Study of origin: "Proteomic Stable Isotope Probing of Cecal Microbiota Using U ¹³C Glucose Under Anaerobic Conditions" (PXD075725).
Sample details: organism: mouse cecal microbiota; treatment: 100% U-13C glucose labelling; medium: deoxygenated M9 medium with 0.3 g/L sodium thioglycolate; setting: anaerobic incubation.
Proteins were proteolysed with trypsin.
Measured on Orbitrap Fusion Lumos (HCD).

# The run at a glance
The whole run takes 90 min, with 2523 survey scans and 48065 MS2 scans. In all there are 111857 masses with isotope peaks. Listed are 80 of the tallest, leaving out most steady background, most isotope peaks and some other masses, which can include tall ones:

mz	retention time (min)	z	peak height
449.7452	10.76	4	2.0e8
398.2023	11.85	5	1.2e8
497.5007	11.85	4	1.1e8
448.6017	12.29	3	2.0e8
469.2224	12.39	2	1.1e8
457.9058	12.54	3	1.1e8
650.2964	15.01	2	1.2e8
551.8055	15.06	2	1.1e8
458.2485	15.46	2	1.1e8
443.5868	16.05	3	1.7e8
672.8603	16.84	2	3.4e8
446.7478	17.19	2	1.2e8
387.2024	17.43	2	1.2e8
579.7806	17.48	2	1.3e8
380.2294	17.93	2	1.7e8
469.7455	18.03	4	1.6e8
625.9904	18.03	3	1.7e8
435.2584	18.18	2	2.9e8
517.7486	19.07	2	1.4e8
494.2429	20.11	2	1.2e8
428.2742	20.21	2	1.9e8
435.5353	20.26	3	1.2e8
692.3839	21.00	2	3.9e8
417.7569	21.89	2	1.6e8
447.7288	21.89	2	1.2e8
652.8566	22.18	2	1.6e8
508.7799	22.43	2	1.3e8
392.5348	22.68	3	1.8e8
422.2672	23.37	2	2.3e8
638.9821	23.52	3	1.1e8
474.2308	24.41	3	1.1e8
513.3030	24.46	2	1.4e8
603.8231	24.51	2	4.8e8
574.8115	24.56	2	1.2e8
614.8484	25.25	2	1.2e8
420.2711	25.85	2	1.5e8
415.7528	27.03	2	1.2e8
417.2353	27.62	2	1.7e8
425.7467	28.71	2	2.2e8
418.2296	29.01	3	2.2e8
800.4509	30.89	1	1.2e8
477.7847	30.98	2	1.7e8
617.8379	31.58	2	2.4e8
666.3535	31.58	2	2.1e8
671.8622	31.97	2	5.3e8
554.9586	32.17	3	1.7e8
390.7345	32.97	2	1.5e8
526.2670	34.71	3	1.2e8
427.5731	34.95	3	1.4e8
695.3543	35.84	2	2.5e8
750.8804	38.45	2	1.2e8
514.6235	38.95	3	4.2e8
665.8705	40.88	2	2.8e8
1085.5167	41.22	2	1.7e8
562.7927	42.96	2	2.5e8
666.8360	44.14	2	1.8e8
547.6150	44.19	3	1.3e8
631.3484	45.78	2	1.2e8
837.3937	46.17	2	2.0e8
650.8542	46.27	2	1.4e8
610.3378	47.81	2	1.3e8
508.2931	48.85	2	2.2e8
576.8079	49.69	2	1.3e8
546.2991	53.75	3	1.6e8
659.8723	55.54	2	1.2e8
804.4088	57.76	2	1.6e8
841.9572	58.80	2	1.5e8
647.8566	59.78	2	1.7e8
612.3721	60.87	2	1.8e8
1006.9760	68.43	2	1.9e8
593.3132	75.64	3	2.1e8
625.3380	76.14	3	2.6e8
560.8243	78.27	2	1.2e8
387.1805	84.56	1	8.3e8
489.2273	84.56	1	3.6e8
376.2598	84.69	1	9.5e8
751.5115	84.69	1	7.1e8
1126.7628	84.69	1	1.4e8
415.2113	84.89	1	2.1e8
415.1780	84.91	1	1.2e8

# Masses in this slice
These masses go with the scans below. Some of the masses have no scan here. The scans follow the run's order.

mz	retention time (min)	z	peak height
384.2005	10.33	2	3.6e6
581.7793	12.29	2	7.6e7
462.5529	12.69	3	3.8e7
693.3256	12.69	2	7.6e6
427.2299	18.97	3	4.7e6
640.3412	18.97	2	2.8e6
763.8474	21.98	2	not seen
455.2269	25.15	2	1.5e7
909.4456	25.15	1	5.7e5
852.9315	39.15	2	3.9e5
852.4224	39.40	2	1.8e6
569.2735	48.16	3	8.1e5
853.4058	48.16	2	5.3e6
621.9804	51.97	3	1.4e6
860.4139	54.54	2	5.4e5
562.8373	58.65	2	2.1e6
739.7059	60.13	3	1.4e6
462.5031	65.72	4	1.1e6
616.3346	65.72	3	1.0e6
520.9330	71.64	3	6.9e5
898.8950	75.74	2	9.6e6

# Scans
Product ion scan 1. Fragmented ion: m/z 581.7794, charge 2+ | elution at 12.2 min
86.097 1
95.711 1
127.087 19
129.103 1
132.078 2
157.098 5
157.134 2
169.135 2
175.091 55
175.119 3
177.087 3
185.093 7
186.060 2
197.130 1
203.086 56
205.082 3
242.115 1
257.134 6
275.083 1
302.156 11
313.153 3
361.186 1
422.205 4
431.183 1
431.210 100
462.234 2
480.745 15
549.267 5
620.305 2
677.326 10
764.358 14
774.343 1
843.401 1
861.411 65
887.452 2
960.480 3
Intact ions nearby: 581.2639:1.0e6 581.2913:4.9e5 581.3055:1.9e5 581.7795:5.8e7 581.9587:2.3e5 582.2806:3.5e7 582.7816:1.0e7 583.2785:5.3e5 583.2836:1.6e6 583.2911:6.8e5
Marked peaks:
  175.12 y1 +R
  361.19 y3 +GE
  462.23 y4 +T
  549.27 y5 +S
  620.31 y6 +A
  677.33 y7 +G
  764.36 y8 +S
  861.41 y9 +P
  431.21 y9++
  960.48 y10 +V
  480.75 y10++
  203.09 b2 +AM
  302.16 b3 +V
  843.40 y9-H2O
  422.21 y9-H2O++
  175.09 a2
  157.10 int(PS-CO)
  169.14 int(VP-CO)
  185.09 int(PS)
  197.13 int(VP)
  242.12 int(PSG)
  313.15 int(PSGA)
Peptide call: AMVPSGASTGER [0.99]

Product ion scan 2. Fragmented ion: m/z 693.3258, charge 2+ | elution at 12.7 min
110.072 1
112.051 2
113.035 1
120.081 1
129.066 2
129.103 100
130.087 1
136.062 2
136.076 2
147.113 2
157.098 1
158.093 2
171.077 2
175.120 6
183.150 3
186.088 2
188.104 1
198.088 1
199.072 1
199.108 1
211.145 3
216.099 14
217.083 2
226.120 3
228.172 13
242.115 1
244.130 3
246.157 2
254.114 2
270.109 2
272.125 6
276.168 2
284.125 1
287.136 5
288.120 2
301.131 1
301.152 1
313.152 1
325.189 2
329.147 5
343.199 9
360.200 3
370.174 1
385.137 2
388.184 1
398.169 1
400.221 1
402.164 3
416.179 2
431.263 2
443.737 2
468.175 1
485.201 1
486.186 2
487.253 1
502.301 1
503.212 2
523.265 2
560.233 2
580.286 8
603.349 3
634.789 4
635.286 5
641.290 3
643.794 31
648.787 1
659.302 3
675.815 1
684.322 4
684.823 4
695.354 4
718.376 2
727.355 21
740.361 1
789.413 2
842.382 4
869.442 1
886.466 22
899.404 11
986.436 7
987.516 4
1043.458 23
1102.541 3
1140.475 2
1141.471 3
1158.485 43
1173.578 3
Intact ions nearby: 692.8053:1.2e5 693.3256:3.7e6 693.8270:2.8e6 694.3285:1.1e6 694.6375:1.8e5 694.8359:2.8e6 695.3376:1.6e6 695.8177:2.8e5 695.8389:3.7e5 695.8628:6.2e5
Marked peaks:
  175.12 y1 +R
  246.16 y2 +A
  360.20 y3 +N
  523.27 y4 +Y
  580.29 y5 +G
  727.36 y6 +F
  842.38 y7 +D
  899.40 y8 +G
  986.44 y9 +S
  1043.46 y10 +G
  1158.49 y11 +D
  643.79 y12++ +K
  228.17 b2 +VK
  343.20 b3 +D
  400.22 b4 +G
  487.25 b5 +S
  659.30 b7 +GD
  158.09 y1-NH3
  634.79 y12-H2O++
  635.29 y12-NH3++
  211.15 b2-NH3
  325.19 b3-H2O
  641.29 b7-H2O
  684.32 parent-H2O++
  186.09 int(NA)
  244.13 int(KD)
  301.15 int(KDG)
  388.18 int(KDGS)
  120.08 Imm-F
  136.08 Imm-Y
  684.82 parent-H2O++ 13C
Peptide call: VKDGSGDFGYNAR [0.99]

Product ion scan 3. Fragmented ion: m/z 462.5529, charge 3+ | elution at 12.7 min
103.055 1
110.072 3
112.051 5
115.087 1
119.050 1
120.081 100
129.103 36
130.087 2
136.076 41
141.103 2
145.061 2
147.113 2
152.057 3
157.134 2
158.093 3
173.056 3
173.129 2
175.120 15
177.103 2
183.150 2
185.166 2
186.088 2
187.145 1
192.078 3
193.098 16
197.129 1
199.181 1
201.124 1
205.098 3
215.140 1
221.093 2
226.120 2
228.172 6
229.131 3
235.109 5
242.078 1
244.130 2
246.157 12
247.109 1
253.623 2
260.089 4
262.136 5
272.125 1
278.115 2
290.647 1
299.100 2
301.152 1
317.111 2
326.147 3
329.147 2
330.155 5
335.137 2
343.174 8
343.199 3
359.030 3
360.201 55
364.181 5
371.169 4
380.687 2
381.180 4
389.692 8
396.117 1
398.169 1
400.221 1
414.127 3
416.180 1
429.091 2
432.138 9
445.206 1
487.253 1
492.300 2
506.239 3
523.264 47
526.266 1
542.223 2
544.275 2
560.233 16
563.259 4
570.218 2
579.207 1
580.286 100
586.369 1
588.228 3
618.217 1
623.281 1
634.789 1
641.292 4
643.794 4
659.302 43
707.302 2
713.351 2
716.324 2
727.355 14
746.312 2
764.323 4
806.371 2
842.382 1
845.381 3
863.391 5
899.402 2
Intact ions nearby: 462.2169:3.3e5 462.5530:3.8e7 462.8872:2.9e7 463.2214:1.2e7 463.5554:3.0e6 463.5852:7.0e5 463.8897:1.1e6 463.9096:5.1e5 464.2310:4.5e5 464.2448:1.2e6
Same neutral mass as scan 2, at another charge and at about the same time. Shared peaks include that scan's y2, y3, y4, y5, y6, y7, y8 and y12++.
Marked peaks:
  175.12 y1 +R
  246.16 y2 +A
  360.20 y3 +N
  523.26 y4 +Y
  262.14 y4++
  580.29 y5 +G
  290.65 y5++
  727.36 y6 +F
  364.18 y6++
  842.38 y7 +D
  899.40 y8 +G
  643.79 y12++
  228.17 b2 +VK
  343.20 b3 +D
  400.22 b4 +G
  487.25 b5 +S
  244.13 b5++
  544.28 b6 +G
  659.30 b7 +D
  330.16 b7++
  806.37 b8 +F
  863.39 b9 +G
  158.09 y1-NH3
  229.13 y2-NH3
  343.17 y3-NH3
  506.24 y4-NH3
  253.62 y4-NH3++
  563.26 y5-NH3
  634.79 y12-H2O++
  526.27 b6-H2O
  641.29 b7-H2O
  845.38 b9-H2O
  145.06 int(GS)
  173.06 int(DG)
  177.10 int(FG-CO)
  186.09 int(NA)
  193.10 int(GY-CO)
  205.10 int(FG)
  221.09 int(GY)
  242.08 int(DGS-H2O)
  260.09 int(DGS)
  278.12 int(YN)
  301.15 int(KDG)
  317.11 int(DGSG)
  335.14 int(GYN)
  120.08 Imm-F
  136.08 Imm-Y
Peptide call: VKDGSGDFGYNAR [0.99]

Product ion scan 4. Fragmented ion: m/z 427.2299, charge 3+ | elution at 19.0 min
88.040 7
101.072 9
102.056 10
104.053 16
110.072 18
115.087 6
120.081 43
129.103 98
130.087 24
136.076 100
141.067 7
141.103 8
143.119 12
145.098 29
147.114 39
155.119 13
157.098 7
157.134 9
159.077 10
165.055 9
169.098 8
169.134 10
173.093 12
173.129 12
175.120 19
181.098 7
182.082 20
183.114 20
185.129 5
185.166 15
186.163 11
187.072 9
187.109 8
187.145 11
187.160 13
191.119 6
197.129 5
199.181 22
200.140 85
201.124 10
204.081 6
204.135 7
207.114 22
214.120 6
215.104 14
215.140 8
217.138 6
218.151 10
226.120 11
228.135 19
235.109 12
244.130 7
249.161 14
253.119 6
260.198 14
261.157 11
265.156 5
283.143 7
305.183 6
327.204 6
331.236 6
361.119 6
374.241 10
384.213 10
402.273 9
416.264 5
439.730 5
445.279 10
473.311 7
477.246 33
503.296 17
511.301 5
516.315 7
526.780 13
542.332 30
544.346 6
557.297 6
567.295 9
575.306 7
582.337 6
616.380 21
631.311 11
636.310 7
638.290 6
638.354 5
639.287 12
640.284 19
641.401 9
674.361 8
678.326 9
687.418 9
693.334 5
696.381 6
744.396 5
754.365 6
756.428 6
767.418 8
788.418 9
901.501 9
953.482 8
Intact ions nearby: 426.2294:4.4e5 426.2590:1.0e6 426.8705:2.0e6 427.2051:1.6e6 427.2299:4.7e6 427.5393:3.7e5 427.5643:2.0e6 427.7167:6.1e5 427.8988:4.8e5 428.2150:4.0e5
Marked peaks:
  147.11 y1 +K
  261.16 y2 +N
  374.24 y3 +L
  445.28 y4 +A
  582.34 y5 +H
  696.38 y6 +N
  767.42 y7 +A
  384.21 y7++
  953.48 y9 +GE
  477.25 y9++
  526.78 y10++ +V
  228.14 b2 +NL
  327.20 b3 +V
  567.30 b11++
  129.10 y1-H2O
  130.09 y1-NH3
  244.13 y2-NH3
  439.73 y8-H2O++
  200.14 a2
  102.06 Imm-E
  110.07 Imm-H
Peptide call: NLVGEANHALNK [0.99]

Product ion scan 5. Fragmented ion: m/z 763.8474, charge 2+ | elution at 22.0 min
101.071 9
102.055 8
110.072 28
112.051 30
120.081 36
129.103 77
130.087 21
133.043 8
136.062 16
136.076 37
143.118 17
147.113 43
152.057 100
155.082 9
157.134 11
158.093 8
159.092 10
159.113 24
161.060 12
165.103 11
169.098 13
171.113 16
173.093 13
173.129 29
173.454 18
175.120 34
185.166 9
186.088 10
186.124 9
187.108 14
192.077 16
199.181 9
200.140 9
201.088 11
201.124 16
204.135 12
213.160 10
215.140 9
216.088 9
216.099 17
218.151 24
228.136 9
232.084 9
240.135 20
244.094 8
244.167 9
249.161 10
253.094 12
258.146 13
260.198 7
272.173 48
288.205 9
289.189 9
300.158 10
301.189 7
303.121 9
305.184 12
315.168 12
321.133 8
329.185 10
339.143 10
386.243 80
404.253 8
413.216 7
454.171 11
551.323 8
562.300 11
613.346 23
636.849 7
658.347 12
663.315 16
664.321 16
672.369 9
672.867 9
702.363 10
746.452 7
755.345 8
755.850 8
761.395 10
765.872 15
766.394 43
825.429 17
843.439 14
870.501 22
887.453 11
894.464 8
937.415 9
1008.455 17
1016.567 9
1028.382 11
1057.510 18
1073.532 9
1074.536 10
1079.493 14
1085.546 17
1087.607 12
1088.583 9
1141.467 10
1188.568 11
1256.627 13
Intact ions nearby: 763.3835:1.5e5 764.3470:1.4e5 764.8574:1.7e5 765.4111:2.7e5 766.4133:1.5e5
Marked peaks:
  147.11 y1 +K
  218.15 y2 +A
  289.19 y3 +A
  386.24 y4 +P
  887.45 y9
  1073.53 y10 +W
  1188.57 y11 +D
  663.32 y12++ +H
  339.14 b3 +NSH
  454.17 b4 +D
  1028.38 b9
  1141.47 b10 +L
  129.10 y1-H2O
  130.09 y1-NH3
  200.14 y2-H2O
  201.12 y2-NH3
  321.13 b3-H2O
  755.35 parent-NH3++
  240.14 int(PAA)
  110.07 Imm-H
  159.09 Imm-W
  755.85 parent-NH3++ 13C
  1074.54 y10 13C
Peptide call: NSHDWDDSALPAAK [0.99]

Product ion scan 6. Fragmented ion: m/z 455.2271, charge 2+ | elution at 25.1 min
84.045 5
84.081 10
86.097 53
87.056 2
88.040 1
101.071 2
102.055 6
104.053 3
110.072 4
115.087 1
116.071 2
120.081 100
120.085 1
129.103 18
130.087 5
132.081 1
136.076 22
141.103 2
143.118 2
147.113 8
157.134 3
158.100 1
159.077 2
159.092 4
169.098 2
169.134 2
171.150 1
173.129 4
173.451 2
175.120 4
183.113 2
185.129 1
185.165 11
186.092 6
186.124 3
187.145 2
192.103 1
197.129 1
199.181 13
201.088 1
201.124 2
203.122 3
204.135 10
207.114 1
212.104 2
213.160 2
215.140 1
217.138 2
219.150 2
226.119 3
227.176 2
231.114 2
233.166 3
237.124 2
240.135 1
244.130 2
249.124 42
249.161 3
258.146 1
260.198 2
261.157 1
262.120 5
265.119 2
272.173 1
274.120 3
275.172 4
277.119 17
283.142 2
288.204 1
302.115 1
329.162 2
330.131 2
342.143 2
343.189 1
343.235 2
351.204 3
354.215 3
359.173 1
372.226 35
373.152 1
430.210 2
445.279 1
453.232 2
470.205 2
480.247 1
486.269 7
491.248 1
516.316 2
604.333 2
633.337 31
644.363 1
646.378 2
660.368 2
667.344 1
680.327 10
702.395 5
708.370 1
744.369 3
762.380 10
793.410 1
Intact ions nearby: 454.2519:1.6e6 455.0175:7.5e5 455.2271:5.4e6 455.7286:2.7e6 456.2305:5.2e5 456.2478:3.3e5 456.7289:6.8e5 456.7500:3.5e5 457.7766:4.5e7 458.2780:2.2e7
Marked peaks:
  147.11 y1 +K
  204.14 y2 +G
  275.17 y3 +A
  372.23 y4 +P
  486.27 y5 +N
  633.34 y6 +F
  762.38 y7 +E
  277.12 b2 +FE
  129.10 y1-H2O
  130.09 y1-NH3
  186.12 y2-H2O
  258.15 y3-NH3
  354.22 y4-H2O
  744.37 y7-H2O
  249.12 a2
  141.10 int(PA-CO)
  169.10 int(PA)
  212.10 int(NP)
  226.12 int(PAG)
  262.12 int(FN)
  283.14 int(NPA)
  359.17 int(FNP)
  430.21 int(FNPA)
  84.05 Imm-E-H2O
  84.08 Imm-K-NH3
  87.06 Imm-N
  102.06 Imm-E
  120.08 Imm-F
Peptide call: FEFNPAGK [0.99]

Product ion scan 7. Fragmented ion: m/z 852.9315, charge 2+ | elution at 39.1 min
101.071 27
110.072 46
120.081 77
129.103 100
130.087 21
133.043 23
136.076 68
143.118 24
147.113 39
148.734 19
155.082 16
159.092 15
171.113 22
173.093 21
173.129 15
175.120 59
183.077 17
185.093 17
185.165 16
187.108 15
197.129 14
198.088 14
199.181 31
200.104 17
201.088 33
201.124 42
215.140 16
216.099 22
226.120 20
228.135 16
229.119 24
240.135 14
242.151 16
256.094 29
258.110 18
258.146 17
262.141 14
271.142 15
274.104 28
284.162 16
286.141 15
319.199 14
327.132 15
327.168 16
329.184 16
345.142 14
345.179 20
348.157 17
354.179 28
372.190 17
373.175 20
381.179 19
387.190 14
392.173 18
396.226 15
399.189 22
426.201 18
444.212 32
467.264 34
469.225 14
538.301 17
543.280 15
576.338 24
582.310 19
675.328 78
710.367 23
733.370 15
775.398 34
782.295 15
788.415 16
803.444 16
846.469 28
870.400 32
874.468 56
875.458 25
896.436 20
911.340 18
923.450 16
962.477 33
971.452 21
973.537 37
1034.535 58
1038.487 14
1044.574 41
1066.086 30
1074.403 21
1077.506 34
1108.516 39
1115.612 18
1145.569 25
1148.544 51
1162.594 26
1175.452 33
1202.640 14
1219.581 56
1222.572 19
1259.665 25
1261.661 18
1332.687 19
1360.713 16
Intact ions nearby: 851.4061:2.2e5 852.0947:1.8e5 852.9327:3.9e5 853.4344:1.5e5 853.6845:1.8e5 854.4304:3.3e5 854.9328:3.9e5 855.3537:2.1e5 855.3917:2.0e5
Marked peaks:
  175.12 y1 +R
  392.17 y3 +C[Carbamidomethyl]G
  675.33 y6 +PSV
  788.42 y7 +L
  962.48 y9 +SS
  1077.51 y10 +D
  1148.54 y11 +A
  1219.58 y12 +A
  200.10 b3 +GAA
  271.14 b4 +A
  372.19 b5 +T
  354.18 b5-H2O
  467.26 b6-H2O
  538.30 b7-H2O
  101.07 a2
  133.04 Imm-C(cam)
Peptide call: GAAATIAADSSLPSVC[Carbamidomethyl]GR with an M+1 precursor [0.90]

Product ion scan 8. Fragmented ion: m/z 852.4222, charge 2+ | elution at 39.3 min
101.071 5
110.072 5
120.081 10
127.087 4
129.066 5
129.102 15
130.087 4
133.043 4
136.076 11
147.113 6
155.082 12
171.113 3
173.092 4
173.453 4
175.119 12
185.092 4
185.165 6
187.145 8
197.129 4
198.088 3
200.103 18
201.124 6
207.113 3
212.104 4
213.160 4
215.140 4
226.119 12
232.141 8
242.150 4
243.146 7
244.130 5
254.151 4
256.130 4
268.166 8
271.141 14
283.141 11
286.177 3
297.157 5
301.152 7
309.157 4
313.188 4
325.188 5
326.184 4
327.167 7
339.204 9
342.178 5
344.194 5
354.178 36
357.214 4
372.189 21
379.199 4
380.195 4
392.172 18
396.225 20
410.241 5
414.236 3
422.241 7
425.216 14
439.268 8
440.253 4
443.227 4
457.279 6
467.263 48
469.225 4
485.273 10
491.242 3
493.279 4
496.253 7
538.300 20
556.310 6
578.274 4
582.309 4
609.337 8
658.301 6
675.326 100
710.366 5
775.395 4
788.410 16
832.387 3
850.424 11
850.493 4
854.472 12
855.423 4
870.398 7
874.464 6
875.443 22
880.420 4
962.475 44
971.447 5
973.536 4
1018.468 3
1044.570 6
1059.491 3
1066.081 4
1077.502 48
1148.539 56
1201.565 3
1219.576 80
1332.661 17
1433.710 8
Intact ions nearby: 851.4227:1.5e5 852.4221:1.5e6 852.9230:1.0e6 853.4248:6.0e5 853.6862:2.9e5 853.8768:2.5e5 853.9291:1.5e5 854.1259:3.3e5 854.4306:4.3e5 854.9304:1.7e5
Marked peaks:
  175.12 y1 +R
  232.14 y2 +G
  392.17 y3 +C[Carbamidomethyl]
  491.24 y4 +V
  578.27 y5 +S
  675.33 y6 +P
  788.41 y7 +L
  875.44 y8 +S
  962.48 y9 +S
  1077.50 y10 +D
  1148.54 y11 +A
  1219.58 y12 +A
  1332.66 y13 +I
  1433.71 y14 +T
  129.07 b2 +GA
  200.10 b3 +A
  271.14 b4 +A
  372.19 b5 +T
  485.27 b6 +I
  556.31 b7 +A
  658.30 y6-NH3
  1059.49 y10-H2O
  1201.57 y12-H2O
  354.18 b5-H2O
  467.26 b6-H2O
  538.30 b7-H2O
  609.34 b8-H2O
  101.07 a2
  243.15 a4
  344.19 a5
  457.28 a6
  155.08 int(AT-H2O)
  173.09 int(AT)
  185.09 int(PS)
  187.15 int(TI-CO)
  197.13 int(TI-H2O)
  201.12 int(SL)
  215.14 int(TI)
  226.12 int(AAT-H2O)
  244.13 int(AAT)
  268.17 int(ATI-H2O)
  286.18 int(ATI)
  357.21 int(AATI)
  133.04 Imm-C(cam)
Peptide call: GAAATIAADSSLPSVC[Carbamidomethyl]GR [0.99]

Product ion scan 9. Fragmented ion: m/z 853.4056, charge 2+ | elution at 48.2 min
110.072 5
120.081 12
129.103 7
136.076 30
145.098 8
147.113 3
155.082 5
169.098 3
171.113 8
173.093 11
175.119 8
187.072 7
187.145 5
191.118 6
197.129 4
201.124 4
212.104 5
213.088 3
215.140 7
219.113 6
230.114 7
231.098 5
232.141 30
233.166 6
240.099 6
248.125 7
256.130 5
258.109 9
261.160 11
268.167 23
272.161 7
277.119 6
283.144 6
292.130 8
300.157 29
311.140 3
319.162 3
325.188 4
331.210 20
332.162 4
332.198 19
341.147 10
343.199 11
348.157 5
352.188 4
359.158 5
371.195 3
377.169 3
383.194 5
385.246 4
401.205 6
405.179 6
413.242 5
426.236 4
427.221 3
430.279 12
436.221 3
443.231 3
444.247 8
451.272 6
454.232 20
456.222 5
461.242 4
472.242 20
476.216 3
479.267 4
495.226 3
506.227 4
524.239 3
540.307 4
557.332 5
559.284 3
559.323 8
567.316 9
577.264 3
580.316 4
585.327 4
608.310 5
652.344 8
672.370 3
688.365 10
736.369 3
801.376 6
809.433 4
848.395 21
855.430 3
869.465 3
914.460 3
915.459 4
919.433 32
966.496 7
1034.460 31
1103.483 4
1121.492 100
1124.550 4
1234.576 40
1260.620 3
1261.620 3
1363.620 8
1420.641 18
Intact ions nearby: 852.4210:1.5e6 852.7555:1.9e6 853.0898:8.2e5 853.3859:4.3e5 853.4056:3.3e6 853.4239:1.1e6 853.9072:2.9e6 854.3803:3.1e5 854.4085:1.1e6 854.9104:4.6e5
Marked peaks:
  175.12 y1 +R
  232.14 y2 +G
  331.21 y3 +V
  430.28 y4 +V
  559.32 y5 +E
  688.37 y6 +E
  848.40 y7 +C[Carbamidomethyl]
  919.43 y8 +A
  1034.46 y9 +D
  1121.49 y10 +S
  1234.58 y11 +I
  1363.62 y12 +E
  1420.64 y13 +G
  173.09 b2 +AT
  343.20 b4 +LG
  472.24 b5 +E
  585.33 b6 +I
  1103.48 y10-H2O
  155.08 b2-H2O
  268.17 b3-H2O
  325.19 b4-H2O
  454.23 b5-H2O
  567.32 b6-H2O
  145.10 a2
  444.25 a5
  557.33 a6
  171.11 int(LG)
  187.07 int(GE)
  187.15 int(TL-CO)
  197.13 int(TL-H2O)
  201.12 int(IS)
  215.14 int(TL)
  272.16 int(TLG)
  300.16 int(LGE)
  401.21 int(TLGE)
  413.24 int(LGEI)
Peptide call: ATLGEISDAC[Carbamidomethyl]EEVVGR [0.99]
Likely also present: GAYFANPAYVQIHPTC[Carbamidomethyl]IPVHGDK (3+), giving y1 147.11, b3 292.13, y3 319.16, y4 456.22, y6 652.34, y11 1260.62

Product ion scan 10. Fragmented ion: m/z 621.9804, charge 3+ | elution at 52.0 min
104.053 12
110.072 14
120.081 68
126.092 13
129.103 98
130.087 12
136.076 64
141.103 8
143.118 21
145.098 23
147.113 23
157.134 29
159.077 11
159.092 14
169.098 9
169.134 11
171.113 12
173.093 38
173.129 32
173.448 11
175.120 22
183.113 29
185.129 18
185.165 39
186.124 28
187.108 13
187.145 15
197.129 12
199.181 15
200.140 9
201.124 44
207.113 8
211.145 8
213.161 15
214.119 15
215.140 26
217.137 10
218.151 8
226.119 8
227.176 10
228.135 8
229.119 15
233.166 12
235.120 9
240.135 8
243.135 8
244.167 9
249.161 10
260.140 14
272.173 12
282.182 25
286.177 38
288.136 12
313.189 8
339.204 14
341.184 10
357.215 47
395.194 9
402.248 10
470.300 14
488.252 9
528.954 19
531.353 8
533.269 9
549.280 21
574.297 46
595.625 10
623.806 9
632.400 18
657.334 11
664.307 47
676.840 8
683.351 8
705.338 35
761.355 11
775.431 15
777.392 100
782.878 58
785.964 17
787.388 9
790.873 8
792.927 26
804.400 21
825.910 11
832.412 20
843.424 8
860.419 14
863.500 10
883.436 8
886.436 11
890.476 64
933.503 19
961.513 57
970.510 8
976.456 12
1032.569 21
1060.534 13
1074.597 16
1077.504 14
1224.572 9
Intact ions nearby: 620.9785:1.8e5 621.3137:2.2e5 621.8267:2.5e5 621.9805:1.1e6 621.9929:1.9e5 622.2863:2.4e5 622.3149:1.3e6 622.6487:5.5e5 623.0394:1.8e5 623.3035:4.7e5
Marked peaks:
  175.12 y1 +R
  402.25 y3 +LN
  574.30 y5 +GD
  705.34 y6 +M
  804.40 y7 +V
  976.46 y9 +GD
  1077.50 y10 +T
  1224.57 y11 +F
  676.84 y12++ +K
  782.88 y14++ +PD
  832.41 y15++ +V
  201.12 b2 +VT
  1060.53 b10
  183.11 b2-H2O
  282.18 b3-H2O
  173.13 a2
  341.18 int(PDK)
  488.25 int(PDKF)
  104.05 Imm-M
  120.08 Imm-F
Peptide call: VTVPDKFTGDVMGDLNR [0.99]

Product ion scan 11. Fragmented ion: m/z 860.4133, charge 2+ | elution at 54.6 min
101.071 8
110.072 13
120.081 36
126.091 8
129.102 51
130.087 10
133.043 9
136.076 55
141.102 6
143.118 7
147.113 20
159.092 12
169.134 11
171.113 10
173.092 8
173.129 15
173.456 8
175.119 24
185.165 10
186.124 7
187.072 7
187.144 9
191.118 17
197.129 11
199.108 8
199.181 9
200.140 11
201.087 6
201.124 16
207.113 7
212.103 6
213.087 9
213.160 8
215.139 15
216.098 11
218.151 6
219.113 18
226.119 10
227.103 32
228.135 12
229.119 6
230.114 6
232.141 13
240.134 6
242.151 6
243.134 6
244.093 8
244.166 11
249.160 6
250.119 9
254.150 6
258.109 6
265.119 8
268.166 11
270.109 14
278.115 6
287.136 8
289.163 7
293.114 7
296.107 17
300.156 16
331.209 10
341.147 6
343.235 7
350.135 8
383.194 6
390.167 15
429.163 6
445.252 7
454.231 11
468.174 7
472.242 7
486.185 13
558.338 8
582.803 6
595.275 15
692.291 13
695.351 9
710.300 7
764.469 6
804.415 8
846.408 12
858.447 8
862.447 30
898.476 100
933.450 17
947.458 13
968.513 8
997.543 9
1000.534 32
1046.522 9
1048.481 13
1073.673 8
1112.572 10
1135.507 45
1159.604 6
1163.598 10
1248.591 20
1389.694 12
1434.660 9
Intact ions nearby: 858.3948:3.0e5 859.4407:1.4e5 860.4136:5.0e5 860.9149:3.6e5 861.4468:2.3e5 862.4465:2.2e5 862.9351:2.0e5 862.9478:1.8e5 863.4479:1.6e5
Marked peaks:
  175.12 y1 +R
  232.14 y2 +G
  331.21 y3 +V
  933.45 y8
  1048.48 y9 +D
  1135.51 y10 +S
  1248.59 y11 +I
  1434.66 y13 +GE
  173.09 b2 +AT
  472.24 b5 +LGE
  268.17 b3-H2O
  454.23 b5-H2O
  133.04 Imm-C(cam)
Peptide call: ATLGEISDAC[Carbamidomethyl]E[Methyl]EVVGR [0.20] / ATLGEISDAC[Carbamidomethyl]EE[Methyl]VVGR [0.20]
Too few site-determining ions to place the modification firmly.

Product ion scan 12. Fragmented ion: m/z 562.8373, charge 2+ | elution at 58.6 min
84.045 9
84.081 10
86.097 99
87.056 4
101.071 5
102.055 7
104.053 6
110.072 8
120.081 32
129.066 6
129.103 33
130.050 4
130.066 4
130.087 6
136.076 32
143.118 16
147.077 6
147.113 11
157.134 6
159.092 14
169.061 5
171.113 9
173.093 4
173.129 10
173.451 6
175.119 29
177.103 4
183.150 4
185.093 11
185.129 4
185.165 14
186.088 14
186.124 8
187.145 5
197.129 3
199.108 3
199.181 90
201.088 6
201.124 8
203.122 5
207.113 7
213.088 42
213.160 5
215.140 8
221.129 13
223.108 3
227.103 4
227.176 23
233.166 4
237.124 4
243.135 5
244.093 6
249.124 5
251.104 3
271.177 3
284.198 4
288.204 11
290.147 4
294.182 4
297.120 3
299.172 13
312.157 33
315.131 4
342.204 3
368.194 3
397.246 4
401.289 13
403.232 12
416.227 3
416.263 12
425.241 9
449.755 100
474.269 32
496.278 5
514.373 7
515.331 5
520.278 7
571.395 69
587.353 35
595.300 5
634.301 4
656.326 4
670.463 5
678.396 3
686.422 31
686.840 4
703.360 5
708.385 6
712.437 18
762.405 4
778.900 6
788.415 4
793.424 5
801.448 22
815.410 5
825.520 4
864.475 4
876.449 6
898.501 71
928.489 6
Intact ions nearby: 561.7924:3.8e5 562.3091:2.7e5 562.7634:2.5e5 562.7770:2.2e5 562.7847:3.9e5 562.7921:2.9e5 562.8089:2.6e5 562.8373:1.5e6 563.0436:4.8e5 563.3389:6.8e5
Marked peaks:
  175.12 y1 +R
  290.15 y2 +D
  403.23 y3 +I
  474.27 y4 +A
  587.35 y5 +L
  294.18 y5++
  686.42 y6 +V
  801.45 y7 +D
  898.50 y8 +P
  449.76 y8++
  227.18 b2 +LI
  199.18 a2
  157.13 int(LA-CO)
  185.09 int(PD-CO)
  185.13 int(LA)
  185.17 int(VL-CO)
  213.09 int(PD)
  213.16 int(VL)
  284.20 int(VLA)
  312.16 int(PDV)
  425.24 int(IPDV)
  496.28 int(PDVLA)
  86.10 Imm-L/I
Peptide call: LIPDVLAIDR [0.99]
Likely also present: EQGVLSFWR (2+), giving b3 315.13, y4 595.30, y5 708.39, y7 864.48

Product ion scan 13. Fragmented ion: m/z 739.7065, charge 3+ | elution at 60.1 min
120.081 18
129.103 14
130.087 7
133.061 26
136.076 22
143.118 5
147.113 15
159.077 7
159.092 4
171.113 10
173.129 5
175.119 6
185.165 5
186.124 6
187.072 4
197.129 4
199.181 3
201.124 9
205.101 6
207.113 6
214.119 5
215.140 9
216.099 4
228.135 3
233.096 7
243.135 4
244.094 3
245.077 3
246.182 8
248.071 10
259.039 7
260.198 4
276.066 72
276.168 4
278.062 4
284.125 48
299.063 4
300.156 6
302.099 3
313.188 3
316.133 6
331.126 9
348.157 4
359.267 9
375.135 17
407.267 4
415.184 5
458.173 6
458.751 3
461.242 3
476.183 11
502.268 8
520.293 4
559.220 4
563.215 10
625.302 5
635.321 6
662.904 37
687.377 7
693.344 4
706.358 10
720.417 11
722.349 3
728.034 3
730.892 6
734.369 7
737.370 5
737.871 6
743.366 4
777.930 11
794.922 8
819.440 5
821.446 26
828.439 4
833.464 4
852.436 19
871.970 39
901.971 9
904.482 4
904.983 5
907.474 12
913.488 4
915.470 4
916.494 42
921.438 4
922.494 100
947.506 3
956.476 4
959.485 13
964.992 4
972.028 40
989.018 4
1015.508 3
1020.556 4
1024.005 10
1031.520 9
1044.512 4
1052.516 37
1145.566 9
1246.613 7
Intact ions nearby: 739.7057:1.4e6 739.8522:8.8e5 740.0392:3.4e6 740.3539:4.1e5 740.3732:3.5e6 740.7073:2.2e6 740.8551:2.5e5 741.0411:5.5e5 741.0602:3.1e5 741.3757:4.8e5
Marked peaks:
  147.11 y1 +K
  260.20 y2 +I
  407.27 y3 +F
  687.38 y11++
  730.89 y12++ +S
  794.92 y13++ +Q
  852.44 y14++ +D
  901.97 y15++ +V
  959.49 y16++ +D
  1024.01 y17++ +E
  1052.52 y18++ +G
  171.11 b2 +IG
  300.16 b3 +E
  415.18 b4 +D
  129.10 y1-H2O
  130.09 y1-NH3
  143.12 a2
  120.08 Imm-F
Peptide call: IGEDVDQSPERDQIIDFIK [0.99]

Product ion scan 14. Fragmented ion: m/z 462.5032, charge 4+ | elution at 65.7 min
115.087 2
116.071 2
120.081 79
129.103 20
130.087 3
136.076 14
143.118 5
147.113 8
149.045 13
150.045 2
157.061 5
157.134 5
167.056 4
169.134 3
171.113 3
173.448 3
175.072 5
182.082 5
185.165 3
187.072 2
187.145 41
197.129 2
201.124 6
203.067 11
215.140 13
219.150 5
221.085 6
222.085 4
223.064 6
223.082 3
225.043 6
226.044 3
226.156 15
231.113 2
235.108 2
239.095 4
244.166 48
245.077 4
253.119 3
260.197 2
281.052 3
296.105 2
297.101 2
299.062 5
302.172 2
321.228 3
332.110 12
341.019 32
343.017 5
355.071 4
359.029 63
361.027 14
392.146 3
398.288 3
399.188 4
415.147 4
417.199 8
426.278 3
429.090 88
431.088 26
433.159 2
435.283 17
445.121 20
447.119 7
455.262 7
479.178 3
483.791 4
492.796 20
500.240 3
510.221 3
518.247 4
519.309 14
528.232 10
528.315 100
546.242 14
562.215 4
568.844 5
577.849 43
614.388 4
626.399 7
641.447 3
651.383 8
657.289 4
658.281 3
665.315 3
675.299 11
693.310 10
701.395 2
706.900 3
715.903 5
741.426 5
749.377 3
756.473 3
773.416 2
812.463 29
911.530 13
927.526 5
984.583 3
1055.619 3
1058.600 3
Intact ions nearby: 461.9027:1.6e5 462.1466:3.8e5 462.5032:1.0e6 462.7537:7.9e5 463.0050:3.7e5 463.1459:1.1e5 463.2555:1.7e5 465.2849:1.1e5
Marked peaks:
  147.11 y1 +K
  244.17 y2 +P
  641.45 y5 +RLK
  321.23 y5++
  756.47 y6 +D
  435.28 y7++ +I
  984.58 y8 +D
  492.80 y8++
  1055.62 y9 +A
  528.32 y9++
  577.85 y10++ +V
  651.38 y11++ +F
  715.90 y12++ +E
  773.42 y13++ +D
  215.14 b2 +TL
  302.17 b3 +S
  417.20 b4 +D
  546.24 b5 +E
  693.31 b6 +F
  129.10 y1-H2O
  130.09 y1-NH3
  226.16 y2-H2O
  426.28 y7-H2O++
  483.79 y8-H2O++
  519.31 y9-H2O++
  568.84 y10-H2O++
  706.90 y12-H2O++
  197.13 b2-H2O
  399.19 b4-H2O
  528.23 b5-H2O
  675.30 b6-H2O
  187.15 a2
  518.25 a5
  665.32 a6
  143.12 int(VA-CO)
  171.11 int(VA)
  175.07 int(SD-CO)
  187.07 int(AD)
  201.12 int(LS)
  203.07 int(SD)
  245.08 int(DE)
  332.11 int(SDE)
  392.15 int(DEF)
  398.29 int(RLK)
  479.18 int(SDEF)
  120.08 Imm-F
Peptide call: TLSDEFVADIDRLKPK [0.99]

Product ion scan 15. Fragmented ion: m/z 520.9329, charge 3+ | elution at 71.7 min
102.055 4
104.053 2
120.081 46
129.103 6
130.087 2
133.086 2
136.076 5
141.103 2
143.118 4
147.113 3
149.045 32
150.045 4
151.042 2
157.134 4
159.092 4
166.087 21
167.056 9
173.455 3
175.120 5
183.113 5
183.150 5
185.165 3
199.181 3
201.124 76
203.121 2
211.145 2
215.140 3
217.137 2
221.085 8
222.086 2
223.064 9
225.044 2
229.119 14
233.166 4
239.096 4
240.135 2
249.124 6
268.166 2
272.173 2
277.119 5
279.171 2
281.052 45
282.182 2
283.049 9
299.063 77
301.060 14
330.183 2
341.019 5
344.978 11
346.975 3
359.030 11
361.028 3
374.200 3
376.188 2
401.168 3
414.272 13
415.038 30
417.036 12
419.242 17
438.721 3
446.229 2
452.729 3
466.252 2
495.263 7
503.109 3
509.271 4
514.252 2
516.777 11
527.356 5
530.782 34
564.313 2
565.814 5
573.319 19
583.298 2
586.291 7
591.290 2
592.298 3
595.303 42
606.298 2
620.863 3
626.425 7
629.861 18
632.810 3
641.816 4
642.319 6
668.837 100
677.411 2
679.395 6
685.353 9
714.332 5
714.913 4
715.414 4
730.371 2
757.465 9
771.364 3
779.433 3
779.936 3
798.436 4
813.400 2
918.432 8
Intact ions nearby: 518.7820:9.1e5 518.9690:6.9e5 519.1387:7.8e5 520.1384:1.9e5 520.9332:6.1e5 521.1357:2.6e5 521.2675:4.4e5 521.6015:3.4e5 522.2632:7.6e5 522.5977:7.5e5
Marked peaks: no assignments
Peptide call: no reliable match

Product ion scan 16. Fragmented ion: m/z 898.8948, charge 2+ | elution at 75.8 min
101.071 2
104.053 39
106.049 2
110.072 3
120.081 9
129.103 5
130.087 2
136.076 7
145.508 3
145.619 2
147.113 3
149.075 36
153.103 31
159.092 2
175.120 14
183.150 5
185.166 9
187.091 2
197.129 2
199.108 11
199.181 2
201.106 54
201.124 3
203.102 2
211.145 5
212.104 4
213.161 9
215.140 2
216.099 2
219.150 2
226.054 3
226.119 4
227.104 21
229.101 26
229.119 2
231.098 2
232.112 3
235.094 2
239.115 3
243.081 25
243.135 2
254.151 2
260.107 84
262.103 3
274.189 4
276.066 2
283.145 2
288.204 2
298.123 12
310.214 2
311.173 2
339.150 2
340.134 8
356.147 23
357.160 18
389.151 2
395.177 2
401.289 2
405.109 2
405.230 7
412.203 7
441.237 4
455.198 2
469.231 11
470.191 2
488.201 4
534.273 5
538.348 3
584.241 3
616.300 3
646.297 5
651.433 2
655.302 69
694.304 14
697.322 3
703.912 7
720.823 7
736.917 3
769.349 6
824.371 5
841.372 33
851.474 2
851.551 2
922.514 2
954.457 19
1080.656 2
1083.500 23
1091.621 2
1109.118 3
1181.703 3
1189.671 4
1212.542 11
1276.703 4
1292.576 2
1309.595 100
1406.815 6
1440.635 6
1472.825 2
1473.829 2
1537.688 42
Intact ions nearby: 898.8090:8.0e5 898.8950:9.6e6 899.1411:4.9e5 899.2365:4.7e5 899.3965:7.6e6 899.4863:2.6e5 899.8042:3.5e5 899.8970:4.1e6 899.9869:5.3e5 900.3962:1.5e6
Marked peaks:
  175.12 y1 +R
  274.19 y2 +V
  405.23 y3 +M
  534.27 y4 +E
  694.30 y5 +C[Carbamidomethyl]
  841.37 y6 +F
  954.46 y7 +I
  1083.50 y8 +E
  1212.54 y9 +E
  1309.60 y10 +P
  655.30 y10++
  1440.64 y11 +M
  720.82 y11++
  1537.69 y12 +P
  769.35 y12++
  260.11 b2 +MQ
  357.16 b3 +P
  488.20 b4 +M
  1292.58 y10-NH3
  646.30 y10-H2O++
  824.37 y13-H2O++
  243.08 b2-NH3
  339.15 b3-H2O
  340.13 b3-NH3
  470.19 b4-H2O
  232.11 a2
  199.11 int(PE-CO)
  201.11 int(PM-CO)
  215.14 int(EI-CO)
  226.12 int(QP)
  227.10 int(PE)
  229.10 int(PM)
  243.14 int(EI)
  356.15 int(PEE)
  455.20 int(PMPE)
  469.23 int(PEEI)
  584.24 int(PMPEE)
  616.30 int(PEEIF)
  697.32 int(PMPEEI)
  101.07 Imm-Q
  104.05 Imm-M
  120.08 Imm-F
Peptide call: MQPMPEEIFC[Carbamidomethyl]EMVR [0.99]
Likely also present: VLLC[Carbamidomethyl]DEATSALDPQTTQSILHLIR (3+), giving b2 213.16, y2 288.20, y3 401.29, y4 538.35, y5 651.43, y7 851.55, y9 1080.66, y10 1181.70, y12 1406.82

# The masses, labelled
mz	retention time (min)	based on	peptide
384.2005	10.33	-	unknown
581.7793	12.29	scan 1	AMVPSGASTGER
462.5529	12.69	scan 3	VKDGSGDFGYNAR
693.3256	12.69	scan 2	VKDGSGDFGYNAR
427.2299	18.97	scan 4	NLVGEANHALNK
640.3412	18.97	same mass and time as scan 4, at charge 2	NLVGEANHALNK
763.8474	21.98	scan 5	NSHDWDDSALPAAK
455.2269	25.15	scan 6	FEFNPAGK
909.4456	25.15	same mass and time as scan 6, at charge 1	FEFNPAGK
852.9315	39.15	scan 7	GAAATIAADSSLPSVC[Carbamidomethyl]GR with an M+1 precursor
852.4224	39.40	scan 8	GAAATIAADSSLPSVC[Carbamidomethyl]GR
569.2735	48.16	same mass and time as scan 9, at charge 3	ATLGEISDAC[Carbamidomethyl]EEVVGR
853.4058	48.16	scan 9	ATLGEISDAC[Carbamidomethyl]EEVVGR
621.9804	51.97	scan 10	VTVPDKFTGDVMGDLNR
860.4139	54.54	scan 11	ATLGEISDAC[Carbamidomethyl]E[Methyl]EVVGR (only a guess)
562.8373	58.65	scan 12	LIPDVLAIDR
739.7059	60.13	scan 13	IGEDVDQSPERDQIIDFIK
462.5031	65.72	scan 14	TLSDEFVADIDRLKPK
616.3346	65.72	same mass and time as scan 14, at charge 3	TLSDEFVADIDRLKPK
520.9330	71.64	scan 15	unknown
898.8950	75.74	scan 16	MQPMPEEIFC[Carbamidomethyl]EMVR